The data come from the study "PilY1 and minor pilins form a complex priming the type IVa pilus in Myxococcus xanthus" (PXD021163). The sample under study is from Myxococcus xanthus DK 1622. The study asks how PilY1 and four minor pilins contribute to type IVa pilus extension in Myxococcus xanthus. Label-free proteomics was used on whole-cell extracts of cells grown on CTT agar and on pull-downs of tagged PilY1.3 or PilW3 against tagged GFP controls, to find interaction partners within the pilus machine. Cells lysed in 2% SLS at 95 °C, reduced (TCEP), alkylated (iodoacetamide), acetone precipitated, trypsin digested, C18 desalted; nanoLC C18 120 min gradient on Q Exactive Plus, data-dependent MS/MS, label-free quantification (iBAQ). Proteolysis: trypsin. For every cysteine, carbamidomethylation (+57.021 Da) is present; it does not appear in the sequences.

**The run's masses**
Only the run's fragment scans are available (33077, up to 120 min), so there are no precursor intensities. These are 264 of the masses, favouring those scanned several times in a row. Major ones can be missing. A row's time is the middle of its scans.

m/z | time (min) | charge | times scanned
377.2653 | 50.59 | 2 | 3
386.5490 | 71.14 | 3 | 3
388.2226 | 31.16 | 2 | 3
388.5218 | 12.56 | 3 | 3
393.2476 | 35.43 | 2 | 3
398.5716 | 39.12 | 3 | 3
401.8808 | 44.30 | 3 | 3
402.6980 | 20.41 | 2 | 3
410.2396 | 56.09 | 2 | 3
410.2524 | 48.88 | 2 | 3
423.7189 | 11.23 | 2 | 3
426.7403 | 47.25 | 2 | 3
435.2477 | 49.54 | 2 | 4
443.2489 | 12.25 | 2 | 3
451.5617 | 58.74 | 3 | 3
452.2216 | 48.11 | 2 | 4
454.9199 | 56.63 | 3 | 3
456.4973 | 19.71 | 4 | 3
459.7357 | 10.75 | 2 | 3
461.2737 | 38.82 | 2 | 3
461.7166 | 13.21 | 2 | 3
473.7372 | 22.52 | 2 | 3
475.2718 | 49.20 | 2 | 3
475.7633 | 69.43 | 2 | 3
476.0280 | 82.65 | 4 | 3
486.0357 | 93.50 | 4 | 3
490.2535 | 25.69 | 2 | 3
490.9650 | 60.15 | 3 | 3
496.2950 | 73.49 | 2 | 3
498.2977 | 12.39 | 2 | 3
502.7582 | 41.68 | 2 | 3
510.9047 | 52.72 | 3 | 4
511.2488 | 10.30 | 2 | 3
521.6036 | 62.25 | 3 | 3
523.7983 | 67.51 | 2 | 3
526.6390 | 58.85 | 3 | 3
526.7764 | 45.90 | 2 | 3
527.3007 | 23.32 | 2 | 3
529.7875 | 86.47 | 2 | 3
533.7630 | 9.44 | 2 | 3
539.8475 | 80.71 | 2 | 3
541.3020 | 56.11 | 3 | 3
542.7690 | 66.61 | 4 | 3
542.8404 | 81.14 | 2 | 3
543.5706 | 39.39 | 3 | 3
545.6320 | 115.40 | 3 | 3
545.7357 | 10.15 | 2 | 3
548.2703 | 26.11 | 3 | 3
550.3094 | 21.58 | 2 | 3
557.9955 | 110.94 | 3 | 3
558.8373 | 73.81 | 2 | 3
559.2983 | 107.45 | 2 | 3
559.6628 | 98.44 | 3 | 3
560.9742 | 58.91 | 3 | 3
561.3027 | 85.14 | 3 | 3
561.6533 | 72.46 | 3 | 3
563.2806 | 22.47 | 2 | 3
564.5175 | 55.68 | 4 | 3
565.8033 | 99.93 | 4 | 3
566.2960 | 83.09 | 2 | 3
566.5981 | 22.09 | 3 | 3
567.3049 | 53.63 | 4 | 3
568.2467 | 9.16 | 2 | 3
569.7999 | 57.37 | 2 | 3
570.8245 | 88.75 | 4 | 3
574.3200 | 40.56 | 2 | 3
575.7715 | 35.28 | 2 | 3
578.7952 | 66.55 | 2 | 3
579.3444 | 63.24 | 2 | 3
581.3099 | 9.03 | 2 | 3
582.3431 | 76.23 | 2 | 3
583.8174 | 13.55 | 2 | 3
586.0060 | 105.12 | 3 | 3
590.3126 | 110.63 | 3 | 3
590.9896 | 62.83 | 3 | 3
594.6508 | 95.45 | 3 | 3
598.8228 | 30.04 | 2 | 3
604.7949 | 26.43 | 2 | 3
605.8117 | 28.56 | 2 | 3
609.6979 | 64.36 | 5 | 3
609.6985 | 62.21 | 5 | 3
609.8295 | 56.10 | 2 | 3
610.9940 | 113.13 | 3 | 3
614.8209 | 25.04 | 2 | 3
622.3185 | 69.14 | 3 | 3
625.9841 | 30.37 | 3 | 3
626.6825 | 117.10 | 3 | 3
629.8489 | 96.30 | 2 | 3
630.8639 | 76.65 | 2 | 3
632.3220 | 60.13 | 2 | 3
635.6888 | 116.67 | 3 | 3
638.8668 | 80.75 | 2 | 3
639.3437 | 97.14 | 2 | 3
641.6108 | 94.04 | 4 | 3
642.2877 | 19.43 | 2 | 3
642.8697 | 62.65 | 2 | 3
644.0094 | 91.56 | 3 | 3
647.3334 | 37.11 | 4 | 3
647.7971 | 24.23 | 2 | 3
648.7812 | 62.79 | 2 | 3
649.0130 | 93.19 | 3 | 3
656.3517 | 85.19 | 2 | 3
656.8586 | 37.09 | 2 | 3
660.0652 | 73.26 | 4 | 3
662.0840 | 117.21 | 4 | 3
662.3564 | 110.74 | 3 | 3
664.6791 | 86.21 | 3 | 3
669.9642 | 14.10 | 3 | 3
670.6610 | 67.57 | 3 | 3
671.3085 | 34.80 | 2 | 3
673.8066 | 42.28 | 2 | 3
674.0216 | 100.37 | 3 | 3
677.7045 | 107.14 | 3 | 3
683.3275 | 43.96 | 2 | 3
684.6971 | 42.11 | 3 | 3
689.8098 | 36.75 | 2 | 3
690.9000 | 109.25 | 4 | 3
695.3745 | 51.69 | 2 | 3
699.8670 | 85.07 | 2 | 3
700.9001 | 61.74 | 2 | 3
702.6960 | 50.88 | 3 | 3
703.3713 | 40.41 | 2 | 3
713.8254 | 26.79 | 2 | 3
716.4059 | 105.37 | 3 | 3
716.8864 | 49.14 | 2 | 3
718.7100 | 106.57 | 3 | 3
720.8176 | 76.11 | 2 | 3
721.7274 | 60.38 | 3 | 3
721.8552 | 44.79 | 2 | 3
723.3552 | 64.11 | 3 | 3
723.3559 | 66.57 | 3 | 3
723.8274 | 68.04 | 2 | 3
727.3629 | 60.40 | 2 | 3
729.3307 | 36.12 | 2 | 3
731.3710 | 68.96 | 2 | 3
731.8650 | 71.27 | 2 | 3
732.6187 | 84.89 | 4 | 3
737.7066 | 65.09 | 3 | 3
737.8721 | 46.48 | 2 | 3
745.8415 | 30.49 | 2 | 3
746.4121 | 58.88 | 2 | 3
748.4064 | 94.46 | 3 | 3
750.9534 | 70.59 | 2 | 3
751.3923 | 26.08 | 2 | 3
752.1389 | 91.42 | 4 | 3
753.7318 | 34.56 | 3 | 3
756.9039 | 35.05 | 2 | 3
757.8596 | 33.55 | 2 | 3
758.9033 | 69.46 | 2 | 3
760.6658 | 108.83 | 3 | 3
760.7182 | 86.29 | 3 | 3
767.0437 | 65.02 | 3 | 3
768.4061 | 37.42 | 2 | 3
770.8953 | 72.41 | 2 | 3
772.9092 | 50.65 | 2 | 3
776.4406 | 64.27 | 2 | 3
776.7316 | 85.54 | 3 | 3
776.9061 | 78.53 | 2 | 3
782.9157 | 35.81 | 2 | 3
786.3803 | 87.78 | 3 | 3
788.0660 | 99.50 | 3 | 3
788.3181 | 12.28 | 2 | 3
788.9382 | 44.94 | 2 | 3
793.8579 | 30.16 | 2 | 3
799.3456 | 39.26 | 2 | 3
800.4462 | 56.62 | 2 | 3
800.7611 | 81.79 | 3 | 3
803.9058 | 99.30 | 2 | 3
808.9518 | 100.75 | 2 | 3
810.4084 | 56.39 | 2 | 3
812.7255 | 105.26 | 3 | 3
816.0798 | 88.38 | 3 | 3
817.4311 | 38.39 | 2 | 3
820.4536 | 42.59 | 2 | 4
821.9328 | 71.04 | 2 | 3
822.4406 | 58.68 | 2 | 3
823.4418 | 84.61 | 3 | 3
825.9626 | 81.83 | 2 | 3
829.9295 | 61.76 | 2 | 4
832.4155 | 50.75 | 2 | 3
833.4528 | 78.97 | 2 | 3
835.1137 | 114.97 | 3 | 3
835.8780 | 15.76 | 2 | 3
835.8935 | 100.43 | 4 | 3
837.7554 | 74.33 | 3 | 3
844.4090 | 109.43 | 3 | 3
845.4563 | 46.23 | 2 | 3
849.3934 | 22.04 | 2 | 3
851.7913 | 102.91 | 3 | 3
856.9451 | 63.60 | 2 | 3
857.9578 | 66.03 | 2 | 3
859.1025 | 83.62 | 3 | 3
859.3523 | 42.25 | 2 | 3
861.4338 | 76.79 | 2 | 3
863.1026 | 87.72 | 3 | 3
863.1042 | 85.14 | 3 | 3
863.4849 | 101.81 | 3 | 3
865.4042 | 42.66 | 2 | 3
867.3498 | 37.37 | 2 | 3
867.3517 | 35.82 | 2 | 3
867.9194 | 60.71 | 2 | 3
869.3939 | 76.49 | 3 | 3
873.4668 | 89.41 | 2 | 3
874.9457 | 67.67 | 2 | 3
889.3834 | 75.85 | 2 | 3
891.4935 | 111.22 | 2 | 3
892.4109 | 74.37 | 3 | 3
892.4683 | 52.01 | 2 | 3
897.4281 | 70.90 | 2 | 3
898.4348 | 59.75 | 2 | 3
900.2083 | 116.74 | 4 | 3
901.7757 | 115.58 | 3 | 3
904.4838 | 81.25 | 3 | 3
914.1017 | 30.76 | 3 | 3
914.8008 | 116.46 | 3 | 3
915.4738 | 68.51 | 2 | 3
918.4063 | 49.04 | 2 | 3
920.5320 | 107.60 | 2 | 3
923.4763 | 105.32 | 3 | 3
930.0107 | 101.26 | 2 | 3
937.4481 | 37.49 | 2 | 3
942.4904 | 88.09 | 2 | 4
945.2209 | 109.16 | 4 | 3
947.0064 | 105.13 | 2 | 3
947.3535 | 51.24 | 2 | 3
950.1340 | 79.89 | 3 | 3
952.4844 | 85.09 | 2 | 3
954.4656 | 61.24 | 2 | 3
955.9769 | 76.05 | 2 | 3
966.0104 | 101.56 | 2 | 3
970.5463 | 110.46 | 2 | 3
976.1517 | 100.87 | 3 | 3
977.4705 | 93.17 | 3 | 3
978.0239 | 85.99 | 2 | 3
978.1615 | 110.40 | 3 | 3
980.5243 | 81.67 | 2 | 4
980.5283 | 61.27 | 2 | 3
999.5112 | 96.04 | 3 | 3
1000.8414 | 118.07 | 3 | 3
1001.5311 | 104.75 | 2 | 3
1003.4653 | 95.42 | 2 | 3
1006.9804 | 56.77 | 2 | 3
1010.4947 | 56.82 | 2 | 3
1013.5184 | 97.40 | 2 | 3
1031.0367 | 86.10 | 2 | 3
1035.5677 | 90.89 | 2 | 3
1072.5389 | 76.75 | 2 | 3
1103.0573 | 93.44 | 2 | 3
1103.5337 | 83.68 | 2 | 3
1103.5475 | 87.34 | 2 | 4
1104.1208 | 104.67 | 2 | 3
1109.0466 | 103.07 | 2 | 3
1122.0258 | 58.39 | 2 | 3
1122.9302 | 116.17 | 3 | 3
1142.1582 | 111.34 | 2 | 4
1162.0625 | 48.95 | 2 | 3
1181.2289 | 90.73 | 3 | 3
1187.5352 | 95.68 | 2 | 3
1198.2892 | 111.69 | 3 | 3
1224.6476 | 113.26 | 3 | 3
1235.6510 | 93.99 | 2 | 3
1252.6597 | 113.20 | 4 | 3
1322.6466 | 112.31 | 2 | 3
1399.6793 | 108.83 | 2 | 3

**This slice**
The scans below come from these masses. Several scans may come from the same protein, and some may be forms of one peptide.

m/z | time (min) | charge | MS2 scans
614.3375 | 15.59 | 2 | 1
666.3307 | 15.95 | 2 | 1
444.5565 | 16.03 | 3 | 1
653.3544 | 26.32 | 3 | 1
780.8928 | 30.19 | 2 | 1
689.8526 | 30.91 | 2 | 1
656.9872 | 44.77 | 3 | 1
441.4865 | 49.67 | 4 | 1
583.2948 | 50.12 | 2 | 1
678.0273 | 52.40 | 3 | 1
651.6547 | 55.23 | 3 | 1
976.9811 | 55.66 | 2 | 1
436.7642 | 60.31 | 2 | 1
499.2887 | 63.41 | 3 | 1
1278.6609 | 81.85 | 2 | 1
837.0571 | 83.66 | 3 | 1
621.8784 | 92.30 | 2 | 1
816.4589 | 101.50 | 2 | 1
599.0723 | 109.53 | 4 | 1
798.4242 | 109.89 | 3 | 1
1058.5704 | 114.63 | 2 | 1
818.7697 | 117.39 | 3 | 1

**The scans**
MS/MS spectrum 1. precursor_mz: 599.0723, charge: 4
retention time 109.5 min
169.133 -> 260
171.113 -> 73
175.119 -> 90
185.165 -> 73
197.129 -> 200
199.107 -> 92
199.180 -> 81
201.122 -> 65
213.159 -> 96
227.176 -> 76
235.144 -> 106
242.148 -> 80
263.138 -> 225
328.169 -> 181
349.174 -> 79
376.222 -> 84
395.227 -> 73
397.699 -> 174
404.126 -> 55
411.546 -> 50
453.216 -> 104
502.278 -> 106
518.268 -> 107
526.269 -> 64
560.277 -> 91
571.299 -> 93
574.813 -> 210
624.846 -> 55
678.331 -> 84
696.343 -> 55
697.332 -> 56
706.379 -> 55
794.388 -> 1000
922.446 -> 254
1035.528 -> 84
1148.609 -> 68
Plausible peptides:
- GVPTPVMSTLYVLLQPHAQGER - 90%
Assignments:
m/z 175.119: y1
m/z 560.277: y5
m/z 697.332: y6
m/z 349.174: y6 2+
m/z 794.388: y7
m/z 397.699: y7 2+
m/z 922.446: y8
m/z 1035.528: y9
m/z 518.268: y9 2+
m/z 1148.609: y10
m/z 574.813: y10 2+
m/z 571.299: y15 3+
m/z 453.216: y8-NH3 2+
m/z 169.133: internal VP-CO
m/z 171.113: internal PT-CO
m/z 185.165: internal VL-CO
m/z 197.129: internal VP
m/z 199.107: internal PT
m/z 199.180: internal LL-CO
m/z 213.159: internal VL
m/z 227.176: internal LL
m/z 235.144: internal YV-CO
m/z 242.148: internal LQ
m/z 263.138: internal YV
m/z 328.169: internal PVM
m/z 376.222: internal LYV
m/z 395.227: internal VPTP
m/z 526.269: internal PTPVM

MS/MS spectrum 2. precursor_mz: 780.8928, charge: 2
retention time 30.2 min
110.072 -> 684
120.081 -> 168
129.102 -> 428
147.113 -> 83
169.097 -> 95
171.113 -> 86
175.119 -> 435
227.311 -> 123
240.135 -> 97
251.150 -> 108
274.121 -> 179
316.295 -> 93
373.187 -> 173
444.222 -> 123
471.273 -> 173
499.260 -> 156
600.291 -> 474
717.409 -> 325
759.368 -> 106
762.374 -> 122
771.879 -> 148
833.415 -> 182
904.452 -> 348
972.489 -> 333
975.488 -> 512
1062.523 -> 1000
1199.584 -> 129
Plausible peptides:
- FTLHSAAANSEVGTR - 99%
Assignments:
m/z 175.119: y1
m/z 762.374: y7
m/z 833.415: y8
m/z 904.452: y9
m/z 975.488: y10
m/z 1062.523: y11
m/z 1199.584: y12
m/z 600.291: y12 2+
m/z 499.260: b4
m/z 444.222: y9-NH3 2+
m/z 471.273: a4
m/z 771.879: precursor-H2O 2+
m/z 251.150: internal LH
m/z 110.072: imm. H
m/z 120.081: imm. F

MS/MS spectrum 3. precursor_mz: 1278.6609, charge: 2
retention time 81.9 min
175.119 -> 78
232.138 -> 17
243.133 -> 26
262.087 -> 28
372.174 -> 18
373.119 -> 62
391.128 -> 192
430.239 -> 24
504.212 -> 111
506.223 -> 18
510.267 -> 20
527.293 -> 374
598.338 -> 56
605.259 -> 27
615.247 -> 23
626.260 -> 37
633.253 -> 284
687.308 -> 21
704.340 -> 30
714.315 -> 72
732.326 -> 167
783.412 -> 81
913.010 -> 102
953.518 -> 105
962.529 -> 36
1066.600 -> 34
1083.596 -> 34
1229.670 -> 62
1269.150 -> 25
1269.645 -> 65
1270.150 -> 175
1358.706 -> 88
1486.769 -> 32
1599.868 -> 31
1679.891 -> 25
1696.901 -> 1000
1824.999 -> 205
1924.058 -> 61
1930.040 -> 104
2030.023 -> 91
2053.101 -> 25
Plausible peptides:
- CTELEVKPLQEYLGINAAPPGTR - 99%
Assignments:
m/z 175.119: y1
m/z 430.239: y4
m/z 527.293: y5
m/z 598.338: y6
m/z 783.412: y8
m/z 953.518: y10
m/z 1066.600: y11
m/z 1229.670: y12
m/z 1358.706: y13
m/z 1486.769: y14
m/z 1599.868: y15
m/z 1696.901: y16
m/z 1824.999: y17
m/z 913.010: y17 2+
m/z 1924.058: y18
m/z 962.529: y18 2+
m/z 2053.101: y19
m/z 1083.596: y20 2+
m/z 262.087: b2
m/z 391.128: b3
m/z 504.212: b4
m/z 633.253: b5
m/z 732.326: b6
m/z 2030.023: b18
m/z 510.267: y5-NH3
m/z 1679.891: y16-NH3
m/z 373.119: b3-H2O
m/z 615.247: b5-H2O
m/z 714.315: b6-H2O
m/z 605.259: a5
m/z 1269.645: precursor-H2O 2+
m/z 1270.150: precursor-NH3 2+
m/z 243.133: internal EL
m/z 372.174: internal ELE

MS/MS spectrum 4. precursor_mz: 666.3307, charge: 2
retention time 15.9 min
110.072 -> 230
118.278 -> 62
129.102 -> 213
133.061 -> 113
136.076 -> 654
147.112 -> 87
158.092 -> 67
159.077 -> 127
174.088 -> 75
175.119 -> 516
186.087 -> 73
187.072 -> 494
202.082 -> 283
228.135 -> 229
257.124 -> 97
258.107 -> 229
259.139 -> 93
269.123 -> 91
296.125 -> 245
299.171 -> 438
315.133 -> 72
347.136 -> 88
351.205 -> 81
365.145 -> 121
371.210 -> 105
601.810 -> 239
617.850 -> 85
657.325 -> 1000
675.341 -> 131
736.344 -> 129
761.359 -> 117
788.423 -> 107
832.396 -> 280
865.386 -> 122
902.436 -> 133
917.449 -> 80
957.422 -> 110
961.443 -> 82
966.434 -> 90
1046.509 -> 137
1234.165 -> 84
Plausible peptides:
- EREELGENVTR - 99%
Assignments:
m/z 175.119: y1
m/z 675.341: y6
m/z 788.423: y7
m/z 1046.509: y9
m/z 601.810: y10 2+
m/z 657.325: b5
m/z 957.422: b8
m/z 158.092: y1-NH3
m/z 259.139: y2-NH3
m/z 269.123: b2-NH3
Apparently also in the isolation window: DAANEASAHDFGK/2 at m/z 666.79, with y1 147.112, b2 187.072, b3 258.107, y3 351.205, y7 761.359, y8 832.396

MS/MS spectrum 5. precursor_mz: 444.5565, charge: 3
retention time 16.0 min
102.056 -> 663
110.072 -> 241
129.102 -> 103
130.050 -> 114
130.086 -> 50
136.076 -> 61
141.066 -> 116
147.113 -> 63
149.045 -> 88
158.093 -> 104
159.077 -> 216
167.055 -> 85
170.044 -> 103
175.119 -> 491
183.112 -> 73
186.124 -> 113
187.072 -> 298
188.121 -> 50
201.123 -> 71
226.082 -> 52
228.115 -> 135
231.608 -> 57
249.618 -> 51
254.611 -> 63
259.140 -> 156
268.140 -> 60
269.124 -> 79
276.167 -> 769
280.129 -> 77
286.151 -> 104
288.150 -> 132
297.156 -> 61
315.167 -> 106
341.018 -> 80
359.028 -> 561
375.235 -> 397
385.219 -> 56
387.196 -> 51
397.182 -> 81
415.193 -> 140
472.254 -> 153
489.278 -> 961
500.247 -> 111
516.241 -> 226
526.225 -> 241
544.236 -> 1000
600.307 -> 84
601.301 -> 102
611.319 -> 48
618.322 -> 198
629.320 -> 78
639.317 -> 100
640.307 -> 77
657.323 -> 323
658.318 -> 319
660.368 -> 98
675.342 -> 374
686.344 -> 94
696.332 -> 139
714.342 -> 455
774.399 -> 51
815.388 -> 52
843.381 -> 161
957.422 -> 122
The same neutral mass as scan 4, in a different charge state and at about the same time. Recurring here: scan 4's b5, b8, y1 and y6.
Plausible peptides:
- EREELGENVTR - 99%
Assignments:
m/z 175.119: y1
m/z 276.167: y2
m/z 375.235: y3
m/z 188.121: y3 2+
m/z 489.278: y4
m/z 618.322: y5
m/z 675.342: y6
m/z 286.151: b2
m/z 415.193: b3
m/z 544.236: b4
m/z 657.323: b5
m/z 714.342: b6
m/z 843.381: b7
m/z 957.422: b8
m/z 158.093: y1-NH3
m/z 259.140: y2-NH3
m/z 472.254: y4-NH3
m/z 600.307: y5-H2O
m/z 658.318: y6-NH3
m/z 268.140: b2-H2O
m/z 269.124: b2-NH3
m/z 397.182: b3-H2O
m/z 526.225: b4-H2O
m/z 696.332: b6-H2O
m/z 102.056: a1
m/z 387.196: a3
m/z 516.241: a4
m/z 686.344: a6
m/z 815.388: a7
m/z 159.077: internal GE-CO
m/z 183.112: internal VT-H2O
m/z 187.072: internal GE
m/z 201.123: internal VT
m/z 297.156: internal NVT-H2O
m/z 315.167: internal NVT

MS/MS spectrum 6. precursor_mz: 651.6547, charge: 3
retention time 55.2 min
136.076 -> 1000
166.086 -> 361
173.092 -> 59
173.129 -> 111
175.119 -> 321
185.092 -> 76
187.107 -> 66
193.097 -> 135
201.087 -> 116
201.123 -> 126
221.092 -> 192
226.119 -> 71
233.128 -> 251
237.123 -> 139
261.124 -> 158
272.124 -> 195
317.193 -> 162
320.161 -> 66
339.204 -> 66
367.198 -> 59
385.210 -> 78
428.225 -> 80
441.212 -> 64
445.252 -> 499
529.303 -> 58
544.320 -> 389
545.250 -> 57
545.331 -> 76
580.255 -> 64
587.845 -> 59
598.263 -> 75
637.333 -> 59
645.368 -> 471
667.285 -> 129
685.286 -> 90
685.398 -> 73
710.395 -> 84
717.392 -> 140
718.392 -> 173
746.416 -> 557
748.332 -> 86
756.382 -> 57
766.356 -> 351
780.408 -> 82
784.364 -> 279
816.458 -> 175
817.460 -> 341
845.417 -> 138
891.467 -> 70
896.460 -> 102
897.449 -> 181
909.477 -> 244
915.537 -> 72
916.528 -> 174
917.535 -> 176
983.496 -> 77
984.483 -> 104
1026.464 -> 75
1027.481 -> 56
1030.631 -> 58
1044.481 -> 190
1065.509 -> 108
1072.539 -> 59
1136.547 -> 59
Plausible peptides:
- ESLMHSVPYYTTVQAAR - 99%
Assignments:
m/z 175.119: y1
m/z 317.193: y3
m/z 445.252: y4
m/z 544.320: y5
m/z 645.368: y6
m/z 746.416: y7
m/z 909.477: y8
m/z 1072.539: y9
m/z 598.263: b5
m/z 784.364: b7
m/z 441.212: b8 2+
m/z 1044.481: b9
m/z 428.225: y4-NH3
m/z 891.467: y8-H2O
m/z 580.255: b5-H2O
m/z 667.285: b6-H2O
m/z 766.356: b7-H2O
m/z 1026.464: b9-H2O
m/z 173.129: internal SL-CO
m/z 187.107: internal SV
m/z 201.123: internal SL
m/z 233.128: internal PY-CO
m/z 261.124: internal PY
m/z 136.076: imm. Y

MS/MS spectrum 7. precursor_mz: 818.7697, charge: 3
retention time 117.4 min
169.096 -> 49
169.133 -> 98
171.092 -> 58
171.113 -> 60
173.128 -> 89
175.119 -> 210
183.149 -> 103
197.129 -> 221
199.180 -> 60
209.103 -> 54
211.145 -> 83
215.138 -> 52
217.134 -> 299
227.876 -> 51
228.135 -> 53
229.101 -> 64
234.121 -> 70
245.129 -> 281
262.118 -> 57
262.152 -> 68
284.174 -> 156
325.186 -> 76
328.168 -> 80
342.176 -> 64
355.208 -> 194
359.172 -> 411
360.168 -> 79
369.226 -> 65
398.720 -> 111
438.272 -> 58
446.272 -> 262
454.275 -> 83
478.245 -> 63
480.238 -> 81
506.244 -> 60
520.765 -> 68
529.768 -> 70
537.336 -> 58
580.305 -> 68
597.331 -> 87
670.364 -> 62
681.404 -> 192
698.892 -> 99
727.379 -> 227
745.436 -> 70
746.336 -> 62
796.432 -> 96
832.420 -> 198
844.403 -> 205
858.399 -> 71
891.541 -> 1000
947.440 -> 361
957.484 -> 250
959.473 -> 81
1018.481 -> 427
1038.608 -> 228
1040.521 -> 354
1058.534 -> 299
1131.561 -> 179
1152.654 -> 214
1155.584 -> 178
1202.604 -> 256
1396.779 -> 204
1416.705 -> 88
Plausible peptides:
- VPVGPCSFITPFNFPLNLVAHK - 99%
Assignments:
m/z 284.174: y2
m/z 355.208: y3
m/z 454.275: y4
m/z 681.404: y6
m/z 891.541: y8
m/z 446.272: y8 2+
m/z 1038.608: y9
m/z 1152.654: y10
m/z 1396.779: y12
m/z 698.892: y12 2+
m/z 197.129: b2
m/z 844.403: b8
m/z 957.484: b9
m/z 1058.534: b10
m/z 1155.584: b11
m/z 1416.705: b13
m/z 1040.521: b10-H2O
m/z 169.133: a2
m/z 171.113: internal VA
m/z 183.149: internal PL-CO
m/z 209.103: internal AH
m/z 211.145: internal PL
m/z 215.138: internal IT
m/z 217.134: internal PF-CO
m/z 228.135: internal LN
m/z 234.121: internal FN-CO
m/z 245.129: internal PF
m/z 262.118: internal FN
m/z 325.186: internal PLN
m/z 359.172: internal PFN
m/z 438.272: internal PLNL
m/z 506.244: internal PFNF
m/z 537.336: internal PLNLV
Apparently also in the isolation window: QNVAAIQAMLDVAIADEDVNLSR/3 at m/z 819.42, with y1 175.119, y2 262.152, b3 342.176, b6 597.331, b8 796.432, y7 832.420, y8 947.440, y9 1018.481, y10 1131.561, y11 1202.604

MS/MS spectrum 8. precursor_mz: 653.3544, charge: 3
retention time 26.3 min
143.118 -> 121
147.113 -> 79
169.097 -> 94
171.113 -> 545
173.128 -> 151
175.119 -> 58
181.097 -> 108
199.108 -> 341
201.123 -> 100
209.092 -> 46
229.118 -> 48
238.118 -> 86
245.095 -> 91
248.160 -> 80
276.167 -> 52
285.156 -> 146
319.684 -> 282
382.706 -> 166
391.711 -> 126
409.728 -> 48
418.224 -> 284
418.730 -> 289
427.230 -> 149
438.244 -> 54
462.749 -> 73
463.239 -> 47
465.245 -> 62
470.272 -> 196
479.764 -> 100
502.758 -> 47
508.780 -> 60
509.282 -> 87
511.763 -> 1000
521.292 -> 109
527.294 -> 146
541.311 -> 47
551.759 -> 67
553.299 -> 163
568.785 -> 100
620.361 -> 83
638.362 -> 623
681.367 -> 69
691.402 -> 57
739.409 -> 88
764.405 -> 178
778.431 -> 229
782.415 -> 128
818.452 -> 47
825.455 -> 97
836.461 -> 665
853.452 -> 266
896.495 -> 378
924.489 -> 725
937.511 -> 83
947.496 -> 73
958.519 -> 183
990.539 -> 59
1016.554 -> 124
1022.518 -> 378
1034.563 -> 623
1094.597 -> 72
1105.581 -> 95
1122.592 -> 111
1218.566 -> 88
Plausible peptides:
- RPATTPGTAAPTPTPAPTPR - 90%
Assignments:
m/z 175.119: y1
m/z 470.272: y4
m/z 541.311: y5
m/z 638.362: y6
m/z 319.684: y6 2+
m/z 739.409: y7
m/z 836.461: y8
m/z 418.730: y8 2+
m/z 937.511: y9
m/z 1034.563: y10
m/z 553.299: y11 2+
m/z 527.294: b5
m/z 681.367: b7
m/z 782.415: b8
m/z 391.711: b8 2+
m/z 853.452: b9
m/z 427.230: b9 2+
m/z 924.489: b10
m/z 462.749: b10 2+
m/z 1122.592: b12
m/z 818.452: y8-H2O
m/z 409.728: y8-H2O 2+
m/z 1016.554: y10-H2O
m/z 508.780: y10-H2O 2+
m/z 509.282: b5-H2O
m/z 764.405: b8-H2O
m/z 382.706: b8-H2O 2+
m/z 418.224: b9-H2O 2+
m/z 502.758: b11-NH3 2+
m/z 825.455: a9
m/z 896.495: a10
m/z 1094.597: a12
m/z 169.097: internal PA
m/z 171.113: internal TP-CO
m/z 181.097: internal TP-H2O
m/z 199.108: internal TP

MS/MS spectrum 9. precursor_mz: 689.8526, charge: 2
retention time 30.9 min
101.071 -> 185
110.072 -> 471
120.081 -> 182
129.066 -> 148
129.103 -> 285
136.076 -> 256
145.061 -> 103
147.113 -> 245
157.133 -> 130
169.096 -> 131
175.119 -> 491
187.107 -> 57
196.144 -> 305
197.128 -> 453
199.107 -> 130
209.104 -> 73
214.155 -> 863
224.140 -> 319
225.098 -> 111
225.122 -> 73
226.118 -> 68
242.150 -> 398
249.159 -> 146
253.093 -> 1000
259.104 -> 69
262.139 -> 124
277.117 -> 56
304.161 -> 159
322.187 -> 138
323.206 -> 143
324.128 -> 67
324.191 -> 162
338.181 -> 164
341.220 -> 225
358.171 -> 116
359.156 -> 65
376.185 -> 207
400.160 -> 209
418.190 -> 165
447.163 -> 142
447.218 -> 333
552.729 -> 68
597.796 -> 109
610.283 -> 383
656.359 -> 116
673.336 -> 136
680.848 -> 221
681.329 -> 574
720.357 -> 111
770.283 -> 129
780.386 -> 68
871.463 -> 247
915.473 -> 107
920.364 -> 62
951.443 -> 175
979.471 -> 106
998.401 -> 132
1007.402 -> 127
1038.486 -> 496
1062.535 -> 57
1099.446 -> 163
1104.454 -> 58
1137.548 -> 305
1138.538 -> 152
Plausible peptides:
- QLVSGNVAYANDK - 99%
Assignments:
m/z 147.113: y1
m/z 262.139: y2
m/z 376.185: y3
m/z 447.218: y4
m/z 610.283: y5
m/z 681.329: y6
m/z 780.386: y7
m/z 951.443: y9
m/z 1038.486: y10
m/z 1137.548: y11
m/z 242.150: b2
m/z 341.220: b3
m/z 129.103: y1-H2O
m/z 358.171: y3-H2O
m/z 359.156: y3-NH3
m/z 224.140: b2-H2O
m/z 225.122: b2-NH3
m/z 323.206: b3-H2O
m/z 324.191: b3-NH3
m/z 101.071: a1
m/z 214.155: a2
m/z 680.848: precursor-H2O 2+
m/z 145.061: internal SG
m/z 169.096: internal VS-H2O
m/z 187.107: internal VS
m/z 259.104: internal SGN
m/z 136.076: imm. Y

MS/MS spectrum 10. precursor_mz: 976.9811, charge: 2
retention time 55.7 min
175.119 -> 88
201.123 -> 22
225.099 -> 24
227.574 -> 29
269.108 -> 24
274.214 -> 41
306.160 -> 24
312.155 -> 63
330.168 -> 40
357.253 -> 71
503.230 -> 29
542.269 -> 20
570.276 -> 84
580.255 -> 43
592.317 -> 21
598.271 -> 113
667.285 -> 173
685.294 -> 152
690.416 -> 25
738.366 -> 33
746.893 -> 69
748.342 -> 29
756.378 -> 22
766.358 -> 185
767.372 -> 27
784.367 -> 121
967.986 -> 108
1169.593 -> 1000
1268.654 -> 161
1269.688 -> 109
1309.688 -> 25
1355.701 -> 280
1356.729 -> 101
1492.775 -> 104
The same neutral mass as scan 6, at another charge and at about the same time. Recurring here: that scan's b5, b7 and y1.
Plausible peptides:
- ESLMHSVPYYTTVQAAR - 90%
Assignments:
m/z 175.119: y1
m/z 1169.593: y10
m/z 1268.654: y11
m/z 1355.701: y12
m/z 1492.775: y13
m/z 746.893: y13 2+
m/z 330.168: b3
m/z 598.271: b5
m/z 685.294: b6
m/z 784.367: b7
m/z 738.366: y13-NH3 2+
m/z 312.155: b3-H2O
m/z 580.255: b5-H2O
m/z 667.285: b6-H2O
m/z 766.358: b7-H2O
m/z 570.276: a5
m/z 756.378: a7
m/z 967.986: precursor-H2O 2+
m/z 201.123: internal SL
m/z 225.099: internal HS
m/z 269.108: internal MH

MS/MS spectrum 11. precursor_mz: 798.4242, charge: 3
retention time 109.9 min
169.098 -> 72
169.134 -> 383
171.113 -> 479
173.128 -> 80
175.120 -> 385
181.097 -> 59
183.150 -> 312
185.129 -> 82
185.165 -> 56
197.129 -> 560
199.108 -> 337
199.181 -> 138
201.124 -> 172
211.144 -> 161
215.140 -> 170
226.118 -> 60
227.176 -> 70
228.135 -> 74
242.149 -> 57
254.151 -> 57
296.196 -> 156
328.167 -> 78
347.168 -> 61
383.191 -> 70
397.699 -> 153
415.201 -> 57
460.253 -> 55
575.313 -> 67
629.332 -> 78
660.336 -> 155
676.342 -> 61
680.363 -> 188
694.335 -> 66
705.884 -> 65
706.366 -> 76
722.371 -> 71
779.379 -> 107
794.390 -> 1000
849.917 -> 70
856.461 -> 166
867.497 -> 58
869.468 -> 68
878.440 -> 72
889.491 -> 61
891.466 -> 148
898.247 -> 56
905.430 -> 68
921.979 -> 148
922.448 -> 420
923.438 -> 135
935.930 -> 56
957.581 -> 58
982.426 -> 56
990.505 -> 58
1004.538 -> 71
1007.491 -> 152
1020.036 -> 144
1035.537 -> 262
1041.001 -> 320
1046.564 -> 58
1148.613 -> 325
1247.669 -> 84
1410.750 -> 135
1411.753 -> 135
Same neutral mass as scan 1, in a different charge state and at about the same time. Recurring here: that scan's y1, y7, y7 2+, y8, y9 and y10.
Plausible peptides:
- GVPTPVMSTLYVLLQPHAQGER - 99%
Assignments:
m/z 175.120: y1
m/z 181.097: y3 2+
m/z 794.390: y7
m/z 397.699: y7 2+
m/z 922.448: y8
m/z 1035.537: y9
m/z 1148.613: y10
m/z 1247.669: y11
m/z 1410.750: y12
m/z 705.884: y12 2+
m/z 856.461: y15 2+
m/z 921.979: y16 2+
m/z 1020.036: y18 2+
m/z 254.151: b3
m/z 905.430: y8-NH3
m/z 328.167: internal PVM
m/z 415.201: internal PVMS
m/z 629.332: internal PVMSTL
m/z 1411.753: y12 isotope

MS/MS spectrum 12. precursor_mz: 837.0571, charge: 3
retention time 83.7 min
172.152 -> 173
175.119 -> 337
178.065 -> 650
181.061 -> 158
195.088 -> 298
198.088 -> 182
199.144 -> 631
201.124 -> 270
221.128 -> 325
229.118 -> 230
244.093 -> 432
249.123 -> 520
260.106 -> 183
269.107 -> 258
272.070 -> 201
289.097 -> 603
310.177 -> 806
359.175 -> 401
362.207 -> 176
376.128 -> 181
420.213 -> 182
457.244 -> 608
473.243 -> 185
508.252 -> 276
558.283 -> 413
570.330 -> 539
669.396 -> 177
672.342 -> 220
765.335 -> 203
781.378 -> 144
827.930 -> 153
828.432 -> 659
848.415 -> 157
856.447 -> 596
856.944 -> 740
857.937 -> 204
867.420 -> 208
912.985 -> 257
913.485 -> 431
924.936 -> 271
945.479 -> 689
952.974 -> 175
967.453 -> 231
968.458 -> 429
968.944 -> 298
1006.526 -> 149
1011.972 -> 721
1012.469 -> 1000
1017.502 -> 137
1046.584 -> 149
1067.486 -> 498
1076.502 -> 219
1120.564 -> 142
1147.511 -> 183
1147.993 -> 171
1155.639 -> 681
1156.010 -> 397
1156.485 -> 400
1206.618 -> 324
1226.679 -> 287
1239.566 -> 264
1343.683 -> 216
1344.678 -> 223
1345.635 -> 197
Plausible peptides:
- VVCQSSDNEFHCYTLVLFYK - 99%
Assignments:
m/z 310.177: y2
m/z 457.244: y3
m/z 570.330: y4
m/z 669.396: y5
m/z 1046.584: y8
m/z 1206.618: y9
m/z 1343.683: y10
m/z 672.342: y10 2+
m/z 867.420: y13 2+
m/z 924.936: y14 2+
m/z 968.458: y15 2+
m/z 1011.972: y16 2+
m/z 1156.010: y18 2+
m/z 199.144: b2
m/z 359.175: b3
m/z 1067.486: y17-NH3 2+
m/z 1147.511: y18-NH3 2+
m/z 376.128: internal CQS
m/z 1012.469: y16 2+ isotope
m/z 1344.678: y10 isotope

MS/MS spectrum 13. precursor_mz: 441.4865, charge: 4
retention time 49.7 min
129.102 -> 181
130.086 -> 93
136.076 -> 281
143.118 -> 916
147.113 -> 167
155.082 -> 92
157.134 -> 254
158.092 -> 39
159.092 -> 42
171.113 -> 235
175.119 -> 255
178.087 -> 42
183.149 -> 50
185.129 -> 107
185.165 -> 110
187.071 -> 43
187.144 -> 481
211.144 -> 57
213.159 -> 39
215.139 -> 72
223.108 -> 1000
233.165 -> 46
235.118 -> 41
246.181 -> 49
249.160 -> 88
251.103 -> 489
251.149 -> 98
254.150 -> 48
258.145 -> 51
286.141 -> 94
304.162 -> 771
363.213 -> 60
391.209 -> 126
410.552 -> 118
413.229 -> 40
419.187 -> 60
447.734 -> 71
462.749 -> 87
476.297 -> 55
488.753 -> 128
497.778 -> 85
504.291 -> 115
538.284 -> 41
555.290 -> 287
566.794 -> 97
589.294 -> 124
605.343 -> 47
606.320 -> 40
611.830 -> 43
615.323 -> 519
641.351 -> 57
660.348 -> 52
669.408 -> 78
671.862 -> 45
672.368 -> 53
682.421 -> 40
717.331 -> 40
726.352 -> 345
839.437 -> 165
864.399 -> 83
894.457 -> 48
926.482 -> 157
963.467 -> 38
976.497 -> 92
Plausible peptides:
- AVSYLPGVHLHAVDER - 99%
Assignments:
m/z 175.119: y1
m/z 304.162: y2
m/z 419.187: y3
m/z 589.294: y5
m/z 726.352: y6
m/z 839.437: y7
m/z 976.497: y8
m/z 488.753: y8 2+
m/z 538.284: y9 2+
m/z 566.794: y10 2+
m/z 615.323: y11 2+
m/z 410.552: y11 3+
m/z 671.862: y12 2+
m/z 171.113: b2
m/z 258.145: b3
m/z 462.749: b9 2+
m/z 158.092: y1-NH3
m/z 606.320: y11-H2O 2+
m/z 143.118: a2
m/z 155.082: internal PG
m/z 183.149: internal LP-CO
m/z 211.144: internal LP
m/z 223.108: internal SY-CO
m/z 251.103: internal SY
m/z 251.149: internal HL
m/z 254.150: internal PGV
m/z 286.141: internal AVD
m/z 391.209: internal PGVH
m/z 504.291: internal PGVHL
m/z 641.351: internal PGVHLH
m/z 136.076: imm. Y
m/z 672.368: y12 2+ isotope

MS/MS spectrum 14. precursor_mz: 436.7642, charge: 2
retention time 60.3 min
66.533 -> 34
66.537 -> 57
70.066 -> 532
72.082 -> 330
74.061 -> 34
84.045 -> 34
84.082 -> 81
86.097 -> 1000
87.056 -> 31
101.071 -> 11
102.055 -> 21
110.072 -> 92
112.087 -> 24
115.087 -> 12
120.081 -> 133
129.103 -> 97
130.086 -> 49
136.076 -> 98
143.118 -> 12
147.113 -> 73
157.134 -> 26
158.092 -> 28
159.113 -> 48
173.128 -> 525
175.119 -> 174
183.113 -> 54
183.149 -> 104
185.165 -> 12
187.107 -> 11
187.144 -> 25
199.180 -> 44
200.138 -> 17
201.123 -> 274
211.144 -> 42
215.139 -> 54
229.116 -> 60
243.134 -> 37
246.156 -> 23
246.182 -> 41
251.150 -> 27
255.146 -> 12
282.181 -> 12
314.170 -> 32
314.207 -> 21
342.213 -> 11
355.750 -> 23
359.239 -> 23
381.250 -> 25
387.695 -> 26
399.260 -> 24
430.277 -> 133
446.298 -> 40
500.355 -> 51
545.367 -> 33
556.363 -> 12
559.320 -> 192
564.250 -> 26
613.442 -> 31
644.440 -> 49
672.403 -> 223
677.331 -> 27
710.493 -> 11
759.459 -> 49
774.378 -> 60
Plausible peptides:
- SLLEALAR - 99%
Assignments:
m/z 175.119: y1
m/z 246.156: y2
m/z 359.239: y3
m/z 430.277: y4
m/z 559.320: y5
m/z 672.403: y6
m/z 201.123: b2
m/z 314.207: b3
m/z 158.092: y1-NH3
m/z 342.213: y3-NH3
m/z 183.113: b2-H2O
m/z 173.128: a2
m/z 215.139: internal LE-CO
m/z 243.134: internal LE
m/z 314.170: internal LEA
m/z 84.045: imm. E-H2O
m/z 86.097: imm. L/I
m/z 102.055: imm. E
m/z 112.087: imm. R-NH3

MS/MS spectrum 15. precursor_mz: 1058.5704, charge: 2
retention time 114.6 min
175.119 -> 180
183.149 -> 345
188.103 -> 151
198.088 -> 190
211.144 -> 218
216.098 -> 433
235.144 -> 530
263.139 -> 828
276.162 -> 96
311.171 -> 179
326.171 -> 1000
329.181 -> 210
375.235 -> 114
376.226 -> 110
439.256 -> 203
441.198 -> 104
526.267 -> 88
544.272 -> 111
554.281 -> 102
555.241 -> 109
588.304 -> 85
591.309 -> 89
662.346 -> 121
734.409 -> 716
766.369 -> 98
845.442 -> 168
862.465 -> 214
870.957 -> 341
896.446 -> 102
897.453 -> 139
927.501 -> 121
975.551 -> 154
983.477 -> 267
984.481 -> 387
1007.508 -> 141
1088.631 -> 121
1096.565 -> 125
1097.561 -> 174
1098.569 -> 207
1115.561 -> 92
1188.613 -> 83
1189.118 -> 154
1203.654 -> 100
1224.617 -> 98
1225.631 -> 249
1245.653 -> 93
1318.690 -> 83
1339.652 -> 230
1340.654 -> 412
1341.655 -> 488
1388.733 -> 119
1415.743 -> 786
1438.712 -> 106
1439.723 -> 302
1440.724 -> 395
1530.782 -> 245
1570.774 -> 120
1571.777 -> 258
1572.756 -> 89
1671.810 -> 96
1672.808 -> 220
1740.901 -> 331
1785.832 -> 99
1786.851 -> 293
Plausible peptides:
- YVLPLDPDDLIQPTFLEK - 90%
Assignments:
m/z 734.409: y6
m/z 862.465: y7
m/z 975.551: y8
m/z 1088.631: y9
m/z 1203.654: y10
m/z 1318.690: y11
m/z 1415.743: y12
m/z 1530.782: y13
m/z 1740.901: y15
m/z 870.957: y15 2+
m/z 927.501: y16 2+
m/z 263.139: b2
m/z 376.226: b3
m/z 845.442: y7-NH3
m/z 235.144: a2
m/z 326.171: internal PLD
m/z 439.256: internal LPLD
m/z 441.198: internal LDPD
m/z 554.281: internal PDDLI
m/z 588.304: internal PTFLE
Apparently also in the isolation window: NTINTMVDQLSSFASEVTR/2 at m/z 1057.01, with y1 175.119, b2 216.098, b3 329.181, y3 375.235, b5 544.272, y5 591.309, y6 662.346, y8 896.446, y9 983.477, y10 1096.565, y11 1224.617, y12 1339.652, y13 1438.712

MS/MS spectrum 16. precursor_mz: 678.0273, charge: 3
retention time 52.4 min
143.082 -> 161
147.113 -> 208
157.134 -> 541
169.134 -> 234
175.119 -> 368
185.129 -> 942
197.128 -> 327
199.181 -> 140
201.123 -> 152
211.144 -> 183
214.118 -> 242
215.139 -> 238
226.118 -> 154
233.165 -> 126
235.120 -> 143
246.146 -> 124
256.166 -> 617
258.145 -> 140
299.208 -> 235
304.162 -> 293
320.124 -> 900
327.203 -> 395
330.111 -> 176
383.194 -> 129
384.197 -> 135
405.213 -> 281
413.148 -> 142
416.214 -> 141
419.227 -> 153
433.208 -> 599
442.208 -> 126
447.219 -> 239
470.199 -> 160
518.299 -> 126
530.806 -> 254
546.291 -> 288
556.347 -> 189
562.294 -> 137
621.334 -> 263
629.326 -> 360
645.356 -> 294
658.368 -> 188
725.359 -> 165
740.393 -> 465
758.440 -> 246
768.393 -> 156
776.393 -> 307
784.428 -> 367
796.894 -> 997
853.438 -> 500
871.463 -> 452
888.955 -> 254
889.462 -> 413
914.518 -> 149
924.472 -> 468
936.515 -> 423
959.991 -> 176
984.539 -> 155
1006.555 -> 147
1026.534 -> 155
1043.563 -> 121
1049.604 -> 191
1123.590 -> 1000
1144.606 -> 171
Plausible peptides:
- IAAALGSTSHPHLFPVEER - 99%
Assignments:
m/z 175.119: y1
m/z 304.162: y2
m/z 433.208: y3
m/z 629.326: y5
m/z 776.393: y6
m/z 1026.534: y8
m/z 1123.590: y9
m/z 562.294: y9 2+
m/z 796.894: y14 2+
m/z 853.438: y15 2+
m/z 888.955: y16 2+
m/z 924.472: y17 2+
m/z 959.991: y18 2+
m/z 185.129: b2
m/z 256.166: b3
m/z 327.203: b4
m/z 871.463: y7-H2O
m/z 157.134: a2
m/z 299.208: a4
m/z 143.082: internal AA
m/z 169.134: internal PV-CO
m/z 197.128: internal PV
m/z 214.118: internal AAA
m/z 235.120: internal HP
m/z 258.145: internal LGS
m/z 889.462: y16 2+ isotope

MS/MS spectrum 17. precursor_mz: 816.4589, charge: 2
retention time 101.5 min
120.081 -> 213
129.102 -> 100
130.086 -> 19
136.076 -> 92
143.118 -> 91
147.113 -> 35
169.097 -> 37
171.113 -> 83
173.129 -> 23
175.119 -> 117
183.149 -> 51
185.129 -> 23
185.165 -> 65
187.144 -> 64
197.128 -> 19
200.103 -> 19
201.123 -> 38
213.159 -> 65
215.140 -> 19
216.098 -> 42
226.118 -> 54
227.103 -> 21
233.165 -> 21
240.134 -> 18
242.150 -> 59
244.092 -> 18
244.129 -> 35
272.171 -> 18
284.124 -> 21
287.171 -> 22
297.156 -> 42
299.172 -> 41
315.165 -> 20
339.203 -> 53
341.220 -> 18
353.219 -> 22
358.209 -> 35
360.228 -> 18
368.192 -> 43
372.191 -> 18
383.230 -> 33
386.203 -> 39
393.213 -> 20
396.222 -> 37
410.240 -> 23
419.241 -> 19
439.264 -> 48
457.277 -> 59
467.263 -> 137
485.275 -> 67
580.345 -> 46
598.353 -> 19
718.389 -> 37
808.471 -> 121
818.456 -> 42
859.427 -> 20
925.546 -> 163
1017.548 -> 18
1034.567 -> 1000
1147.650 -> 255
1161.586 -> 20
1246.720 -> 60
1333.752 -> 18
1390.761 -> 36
Plausible peptides:
- GLAGSVIPEPLFLYR - 99%
Assignments:
m/z 175.119: y1
m/z 808.471: y6
m/z 1034.567: y8
m/z 1147.650: y9
m/z 1246.720: y10
m/z 1333.752: y11
m/z 1390.761: y12
m/z 171.113: b2
m/z 242.150: b3
m/z 299.172: b4
m/z 386.203: b5
m/z 485.275: b6
m/z 598.353: b7
m/z 1017.548: y8-NH3
m/z 368.192: b5-H2O
m/z 467.263: b6-H2O
m/z 580.345: b7-H2O
m/z 143.118: a2
m/z 358.209: a5
m/z 457.277: a6
m/z 185.129: internal LA
m/z 185.165: internal VI-CO
m/z 213.159: internal VI
m/z 216.098: internal AGS
m/z 226.118: internal GSV-H2O
m/z 227.103: internal PE
m/z 244.129: internal GSV
m/z 315.165: internal AGSV
m/z 120.081: imm. F
m/z 136.076: imm. Y

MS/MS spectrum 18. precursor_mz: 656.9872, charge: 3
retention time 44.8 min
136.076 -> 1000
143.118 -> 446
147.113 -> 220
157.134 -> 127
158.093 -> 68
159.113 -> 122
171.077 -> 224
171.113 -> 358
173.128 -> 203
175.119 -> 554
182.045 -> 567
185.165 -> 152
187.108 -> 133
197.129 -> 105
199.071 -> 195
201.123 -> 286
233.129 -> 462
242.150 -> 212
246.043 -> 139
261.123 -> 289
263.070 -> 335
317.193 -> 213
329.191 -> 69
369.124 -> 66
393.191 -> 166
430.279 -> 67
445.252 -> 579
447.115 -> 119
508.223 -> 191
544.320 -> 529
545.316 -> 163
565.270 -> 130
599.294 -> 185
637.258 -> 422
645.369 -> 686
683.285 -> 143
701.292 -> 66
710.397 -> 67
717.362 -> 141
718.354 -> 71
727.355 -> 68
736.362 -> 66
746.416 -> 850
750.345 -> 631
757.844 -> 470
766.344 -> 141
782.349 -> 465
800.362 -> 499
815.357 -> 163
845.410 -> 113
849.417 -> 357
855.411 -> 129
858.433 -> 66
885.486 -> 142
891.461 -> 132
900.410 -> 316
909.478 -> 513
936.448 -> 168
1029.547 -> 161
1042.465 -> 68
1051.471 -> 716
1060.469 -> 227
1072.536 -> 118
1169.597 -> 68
Against scan 10, the neutral mass is about 15.99 Da heavier. The peaks in common include scan 10's y1 and y10. Moved by the same mass: scan 10's b6 to 701.292, b7 to 800.362.
Plausible peptides:
- ESLM(+15.99)HSVPYYTTVQAAR - 99%
Assignments:
m/z 175.119: y1
m/z 317.193: y3
m/z 445.252: y4
m/z 544.320: y5
m/z 645.369: y6
m/z 746.416: y7
m/z 909.478: y8
m/z 1072.536: y9
m/z 1169.597: y10
m/z 701.292: b6
m/z 800.362: b7
m/z 1060.469: b9
m/z 158.093: y1-NH3
m/z 891.461: y8-H2O
m/z 199.071: b2-H2O
m/z 683.285: b6-H2O
m/z 736.362: b7-CH4SO
m/z 782.349: b7-H2O
m/z 1042.465: b9-H2O
m/z 159.113: internal SV-CO
m/z 173.128: internal SL-CO
m/z 187.108: internal SV
m/z 197.129: internal VP
m/z 201.123: internal SL
m/z 233.129: internal PY-CO
m/z 261.123: internal PY
m/z 136.076: imm. Y

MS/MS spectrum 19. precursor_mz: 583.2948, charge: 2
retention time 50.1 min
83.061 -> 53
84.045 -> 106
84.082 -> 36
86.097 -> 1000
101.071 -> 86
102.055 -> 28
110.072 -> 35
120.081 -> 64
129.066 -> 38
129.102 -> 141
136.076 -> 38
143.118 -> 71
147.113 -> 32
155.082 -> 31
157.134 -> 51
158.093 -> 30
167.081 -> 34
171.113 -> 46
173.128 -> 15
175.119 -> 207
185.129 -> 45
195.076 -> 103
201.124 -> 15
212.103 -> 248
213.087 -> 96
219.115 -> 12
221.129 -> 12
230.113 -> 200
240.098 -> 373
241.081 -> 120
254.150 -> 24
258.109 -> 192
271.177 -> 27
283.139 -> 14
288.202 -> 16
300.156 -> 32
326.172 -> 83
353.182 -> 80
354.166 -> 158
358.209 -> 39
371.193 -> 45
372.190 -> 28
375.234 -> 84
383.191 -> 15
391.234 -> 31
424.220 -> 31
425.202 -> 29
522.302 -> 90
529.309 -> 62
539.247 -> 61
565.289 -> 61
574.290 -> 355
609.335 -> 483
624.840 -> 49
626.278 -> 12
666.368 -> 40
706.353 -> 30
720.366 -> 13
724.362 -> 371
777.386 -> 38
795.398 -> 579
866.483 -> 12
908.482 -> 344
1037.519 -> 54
Plausible peptides:
- QEIADSFSIR - 99%
Assignments:
m/z 175.119: y1
m/z 288.202: y2
m/z 375.234: y3
m/z 522.302: y4
m/z 609.335: y5
m/z 724.362: y6
m/z 795.398: y7
m/z 908.482: y8
m/z 1037.519: y9
m/z 258.109: b2
m/z 371.193: b3
m/z 158.093: y1-NH3
m/z 271.177: y2-NH3
m/z 358.209: y3-NH3
m/z 706.353: y6-H2O
m/z 777.386: y7-H2O
m/z 240.098: b2-H2O
m/z 241.081: b2-NH3
m/z 353.182: b3-H2O
m/z 354.166: b3-NH3
m/z 424.220: b4-H2O
m/z 425.202: b4-NH3
m/z 539.247: b5-H2O
m/z 626.278: b6-H2O
m/z 101.071: a1
m/z 230.113: a2
m/z 574.290: precursor-H2O 2+
m/z 157.134: internal IA-CO
m/z 173.128: internal SI-CO
m/z 185.129: internal IA
m/z 201.124: internal SI
m/z 300.156: internal IAD
m/z 84.045: imm. E-H2O
m/z 86.097: imm. L/I
m/z 102.055: imm. E
m/z 120.081: imm. F

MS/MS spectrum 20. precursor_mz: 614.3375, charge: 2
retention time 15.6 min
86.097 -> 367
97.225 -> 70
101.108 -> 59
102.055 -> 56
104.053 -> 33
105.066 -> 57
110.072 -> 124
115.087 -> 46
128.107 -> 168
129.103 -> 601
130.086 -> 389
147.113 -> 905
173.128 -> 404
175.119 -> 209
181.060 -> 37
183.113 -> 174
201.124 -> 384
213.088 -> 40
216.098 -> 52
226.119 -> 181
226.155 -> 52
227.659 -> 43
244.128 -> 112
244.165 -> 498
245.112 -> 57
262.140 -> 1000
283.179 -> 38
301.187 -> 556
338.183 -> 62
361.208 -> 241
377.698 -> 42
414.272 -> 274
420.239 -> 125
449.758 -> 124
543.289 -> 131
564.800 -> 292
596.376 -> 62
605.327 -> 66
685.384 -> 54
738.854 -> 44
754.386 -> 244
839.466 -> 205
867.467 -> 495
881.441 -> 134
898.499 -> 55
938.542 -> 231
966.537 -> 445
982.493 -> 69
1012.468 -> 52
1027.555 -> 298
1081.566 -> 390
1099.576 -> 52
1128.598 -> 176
Plausible peptides:
- VTEGRPNIVDK - 99%
Assignments:
m/z 147.113: y1
m/z 262.140: y2
m/z 361.208: y3
m/z 685.384: y6
m/z 898.499: y8
m/z 449.758: y8 2+
m/z 1027.555: y9
m/z 1128.598: y10
m/z 564.800: y10 2+
m/z 201.124: b2
m/z 543.289: b5
m/z 754.386: b7
m/z 377.698: b7 2+
m/z 867.467: b8
m/z 966.537: b9
m/z 1081.566: b10
m/z 129.103: y1-H2O
m/z 130.086: y1-NH3
m/z 244.128: y2-H2O
m/z 245.112: y2-NH3
m/z 183.113: b2-H2O
m/z 173.128: a2
m/z 938.542: a9
m/z 605.327: precursor-H2O 2+
m/z 86.097: imm. L/I
m/z 101.108: imm. K
m/z 102.055: imm. E

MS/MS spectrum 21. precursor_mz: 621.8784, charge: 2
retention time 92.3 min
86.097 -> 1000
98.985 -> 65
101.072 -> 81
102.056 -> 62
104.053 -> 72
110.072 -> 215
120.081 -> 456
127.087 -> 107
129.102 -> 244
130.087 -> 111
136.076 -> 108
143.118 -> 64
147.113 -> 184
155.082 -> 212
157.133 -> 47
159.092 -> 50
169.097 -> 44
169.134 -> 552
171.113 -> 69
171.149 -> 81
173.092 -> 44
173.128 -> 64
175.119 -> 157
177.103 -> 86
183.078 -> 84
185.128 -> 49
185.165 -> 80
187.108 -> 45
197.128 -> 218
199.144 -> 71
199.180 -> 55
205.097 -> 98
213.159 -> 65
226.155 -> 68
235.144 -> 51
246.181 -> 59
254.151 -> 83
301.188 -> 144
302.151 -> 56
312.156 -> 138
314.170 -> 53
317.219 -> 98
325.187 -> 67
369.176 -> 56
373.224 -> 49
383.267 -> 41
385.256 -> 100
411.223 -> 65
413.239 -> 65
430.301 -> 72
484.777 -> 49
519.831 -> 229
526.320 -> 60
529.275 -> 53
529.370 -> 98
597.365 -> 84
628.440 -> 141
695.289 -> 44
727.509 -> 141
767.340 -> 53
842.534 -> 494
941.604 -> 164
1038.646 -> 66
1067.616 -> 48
Plausible peptides:
- FGPVDVVVLAVK - 99%
Assignments:
m/z 147.113: y1
m/z 246.181: y2
m/z 317.219: y3
m/z 430.301: y4
m/z 529.370: y5
m/z 628.440: y6
m/z 727.509: y7
m/z 842.534: y8
m/z 941.604: y9
m/z 1038.646: y10
m/z 519.831: y10 2+
m/z 205.097: b2
m/z 302.151: b3
m/z 129.102: y1-H2O
m/z 130.087: y1-NH3
m/z 177.103: a2
m/z 127.087: internal GP-CO
m/z 143.118: internal AV-CO
m/z 155.082: internal GP
m/z 157.133: internal LA-CO
m/z 169.134: internal PV-CO
m/z 171.113: internal AV
m/z 171.149: internal VV-CO
m/z 185.128: internal LA
m/z 185.165: internal VL-CO
m/z 197.128: internal PV
m/z 199.144: internal VV
m/z 213.159: internal VL
m/z 254.151: internal GPV
m/z 312.156: internal PVD
m/z 314.170: internal VDV
m/z 369.176: internal GPVD
m/z 383.267: internal VVLA
m/z 411.223: internal PVDV
m/z 413.239: internal VDVV
m/z 86.097: imm. L/I
m/z 120.081: imm. F

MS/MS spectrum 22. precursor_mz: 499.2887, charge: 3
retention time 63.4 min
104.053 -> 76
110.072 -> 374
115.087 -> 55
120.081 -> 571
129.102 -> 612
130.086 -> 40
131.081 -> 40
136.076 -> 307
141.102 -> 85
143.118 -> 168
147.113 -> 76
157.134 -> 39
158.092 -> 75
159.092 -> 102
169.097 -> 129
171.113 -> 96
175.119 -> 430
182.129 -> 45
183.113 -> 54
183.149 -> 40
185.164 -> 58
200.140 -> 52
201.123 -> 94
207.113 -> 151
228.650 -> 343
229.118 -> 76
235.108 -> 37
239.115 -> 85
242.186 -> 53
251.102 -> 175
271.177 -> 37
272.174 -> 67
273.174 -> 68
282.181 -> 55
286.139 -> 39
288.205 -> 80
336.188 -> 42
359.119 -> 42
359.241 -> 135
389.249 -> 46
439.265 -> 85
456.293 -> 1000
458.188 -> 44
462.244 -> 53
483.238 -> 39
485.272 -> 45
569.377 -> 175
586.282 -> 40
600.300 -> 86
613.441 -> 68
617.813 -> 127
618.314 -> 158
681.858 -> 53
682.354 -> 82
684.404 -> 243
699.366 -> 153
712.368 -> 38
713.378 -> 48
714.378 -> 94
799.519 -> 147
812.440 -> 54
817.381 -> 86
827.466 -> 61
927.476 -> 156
Plausible peptides:
- LKQDDVLDIPAIR - 98%
Assignments:
m/z 175.119: y1
m/z 288.205: y2
m/z 359.241: y3
m/z 456.293: y4
m/z 228.650: y4 2+
m/z 569.377: y5
m/z 684.404: y6
m/z 242.186: b2
m/z 485.272: b4
m/z 600.300: b5
m/z 699.366: b6
m/z 927.476: b8
m/z 158.092: y1-NH3
m/z 271.177: y2-NH3
m/z 439.265: y4-NH3
m/z 282.181: internal IPA
m/z 359.119: internal QDD
m/z 458.188: internal QDDV

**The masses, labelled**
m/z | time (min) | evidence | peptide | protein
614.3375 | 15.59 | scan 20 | VTEGRPNIVDK | carB
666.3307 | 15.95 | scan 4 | EREELGENVTR | Uncharacterized protein (Q1D641)
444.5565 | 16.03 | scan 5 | EREELGENVTR | Uncharacterized protein (Q1D641)
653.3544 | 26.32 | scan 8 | RPATTPGTAAPTPTPAPTPR | -
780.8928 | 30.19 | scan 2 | FTLHSAAANSEVGTR | mutL
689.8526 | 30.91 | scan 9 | QLVSGNVAYANDK | Lipoprotein (Q1DAB7)
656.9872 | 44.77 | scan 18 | ESLM(+15.99)HSVPYYTTVQAAR | carB
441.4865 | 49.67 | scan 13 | AVSYLPGVHLHAVDER | Glycosyl transferase family protein (Q1D3I9)
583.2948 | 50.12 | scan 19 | QEIADSFSIR | carB
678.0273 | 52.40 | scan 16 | IAAALGSTSHPHLFPVEER | mutL
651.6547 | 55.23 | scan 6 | ESLMHSVPYYTTVQAAR | carB
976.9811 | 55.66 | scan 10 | ESLMHSVPYYTTVQAAR | carB
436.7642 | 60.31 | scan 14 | SLLEALAR | mutL
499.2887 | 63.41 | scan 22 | LKQDDVLDIPAIR | Lipoprotein (Q1DAB7)
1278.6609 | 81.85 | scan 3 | CTELEVKPLQEYLGINAAPPGTR | carB
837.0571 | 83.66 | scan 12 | VVCQSSDNEFHCYTLVLFYK | Uncharacterized protein (Q1D641)
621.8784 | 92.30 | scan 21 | FGPVDVVVLAVK | panE
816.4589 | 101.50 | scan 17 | GLAGSVIPEPLFLYR | Glycosyl transferase family protein (Q1D3I9)
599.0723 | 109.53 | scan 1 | GVPTPVMSTLYVLLQPHAQGER | panE
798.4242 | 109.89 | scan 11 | GVPTPVMSTLYVLLQPHAQGER | panE
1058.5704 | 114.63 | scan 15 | YVLPLDPDDLIQPTFLEK | Glycosyl transferase family protein (Q1D3I9)
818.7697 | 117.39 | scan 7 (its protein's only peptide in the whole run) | VPVGPCSFITPFNFPLNLVAHK | Succinate-semialdehyde dehydrogenase (Q1D8G8) (rests on one peptide)

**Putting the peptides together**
- Scans 1, 11 and 21: 2 peptides of 2-dehydropantoate 2-reductase (panE, Q1D7P9). These scans cover residues 65-76 and 295-316 of its 318 residues.
- Scans 2, 14 and 16: 3 peptides of DNA mismatch repair protein MutL (mutL, Q1D568). These scans cover residues 109-123, 210-228 and 537-544 of its 619 residues.
- Scans 3, 6, 10, 18, 19 and 20: 4 peptides of Carbamoyl phosphate synthase large chain (carB, Q1D6Y8). These scans cover residues 995-1005, 1022-1031, 1033-1049 and 1060-1082 of its 1083 residues.
- Scans 4, 5 and 12: 2 peptides of Uncharacterized protein (MXAN_3695, Q1D641). These scans cover residues 15-25 and 39-58 of its 69 residues.
- Scans 9 and 22: 2 peptides of Lipoprotein (MXAN_2183, Q1DAB7). These scans cover residues 376-388 and 412-424 of its 436 residues.
- Scans 13, 15 and 17: 3 peptides of Glycosyl transferase family protein (MXAN_4616, Q1D3I9). These scans cover residues 72-87, 520-537 and 623-637 of its 750 residues.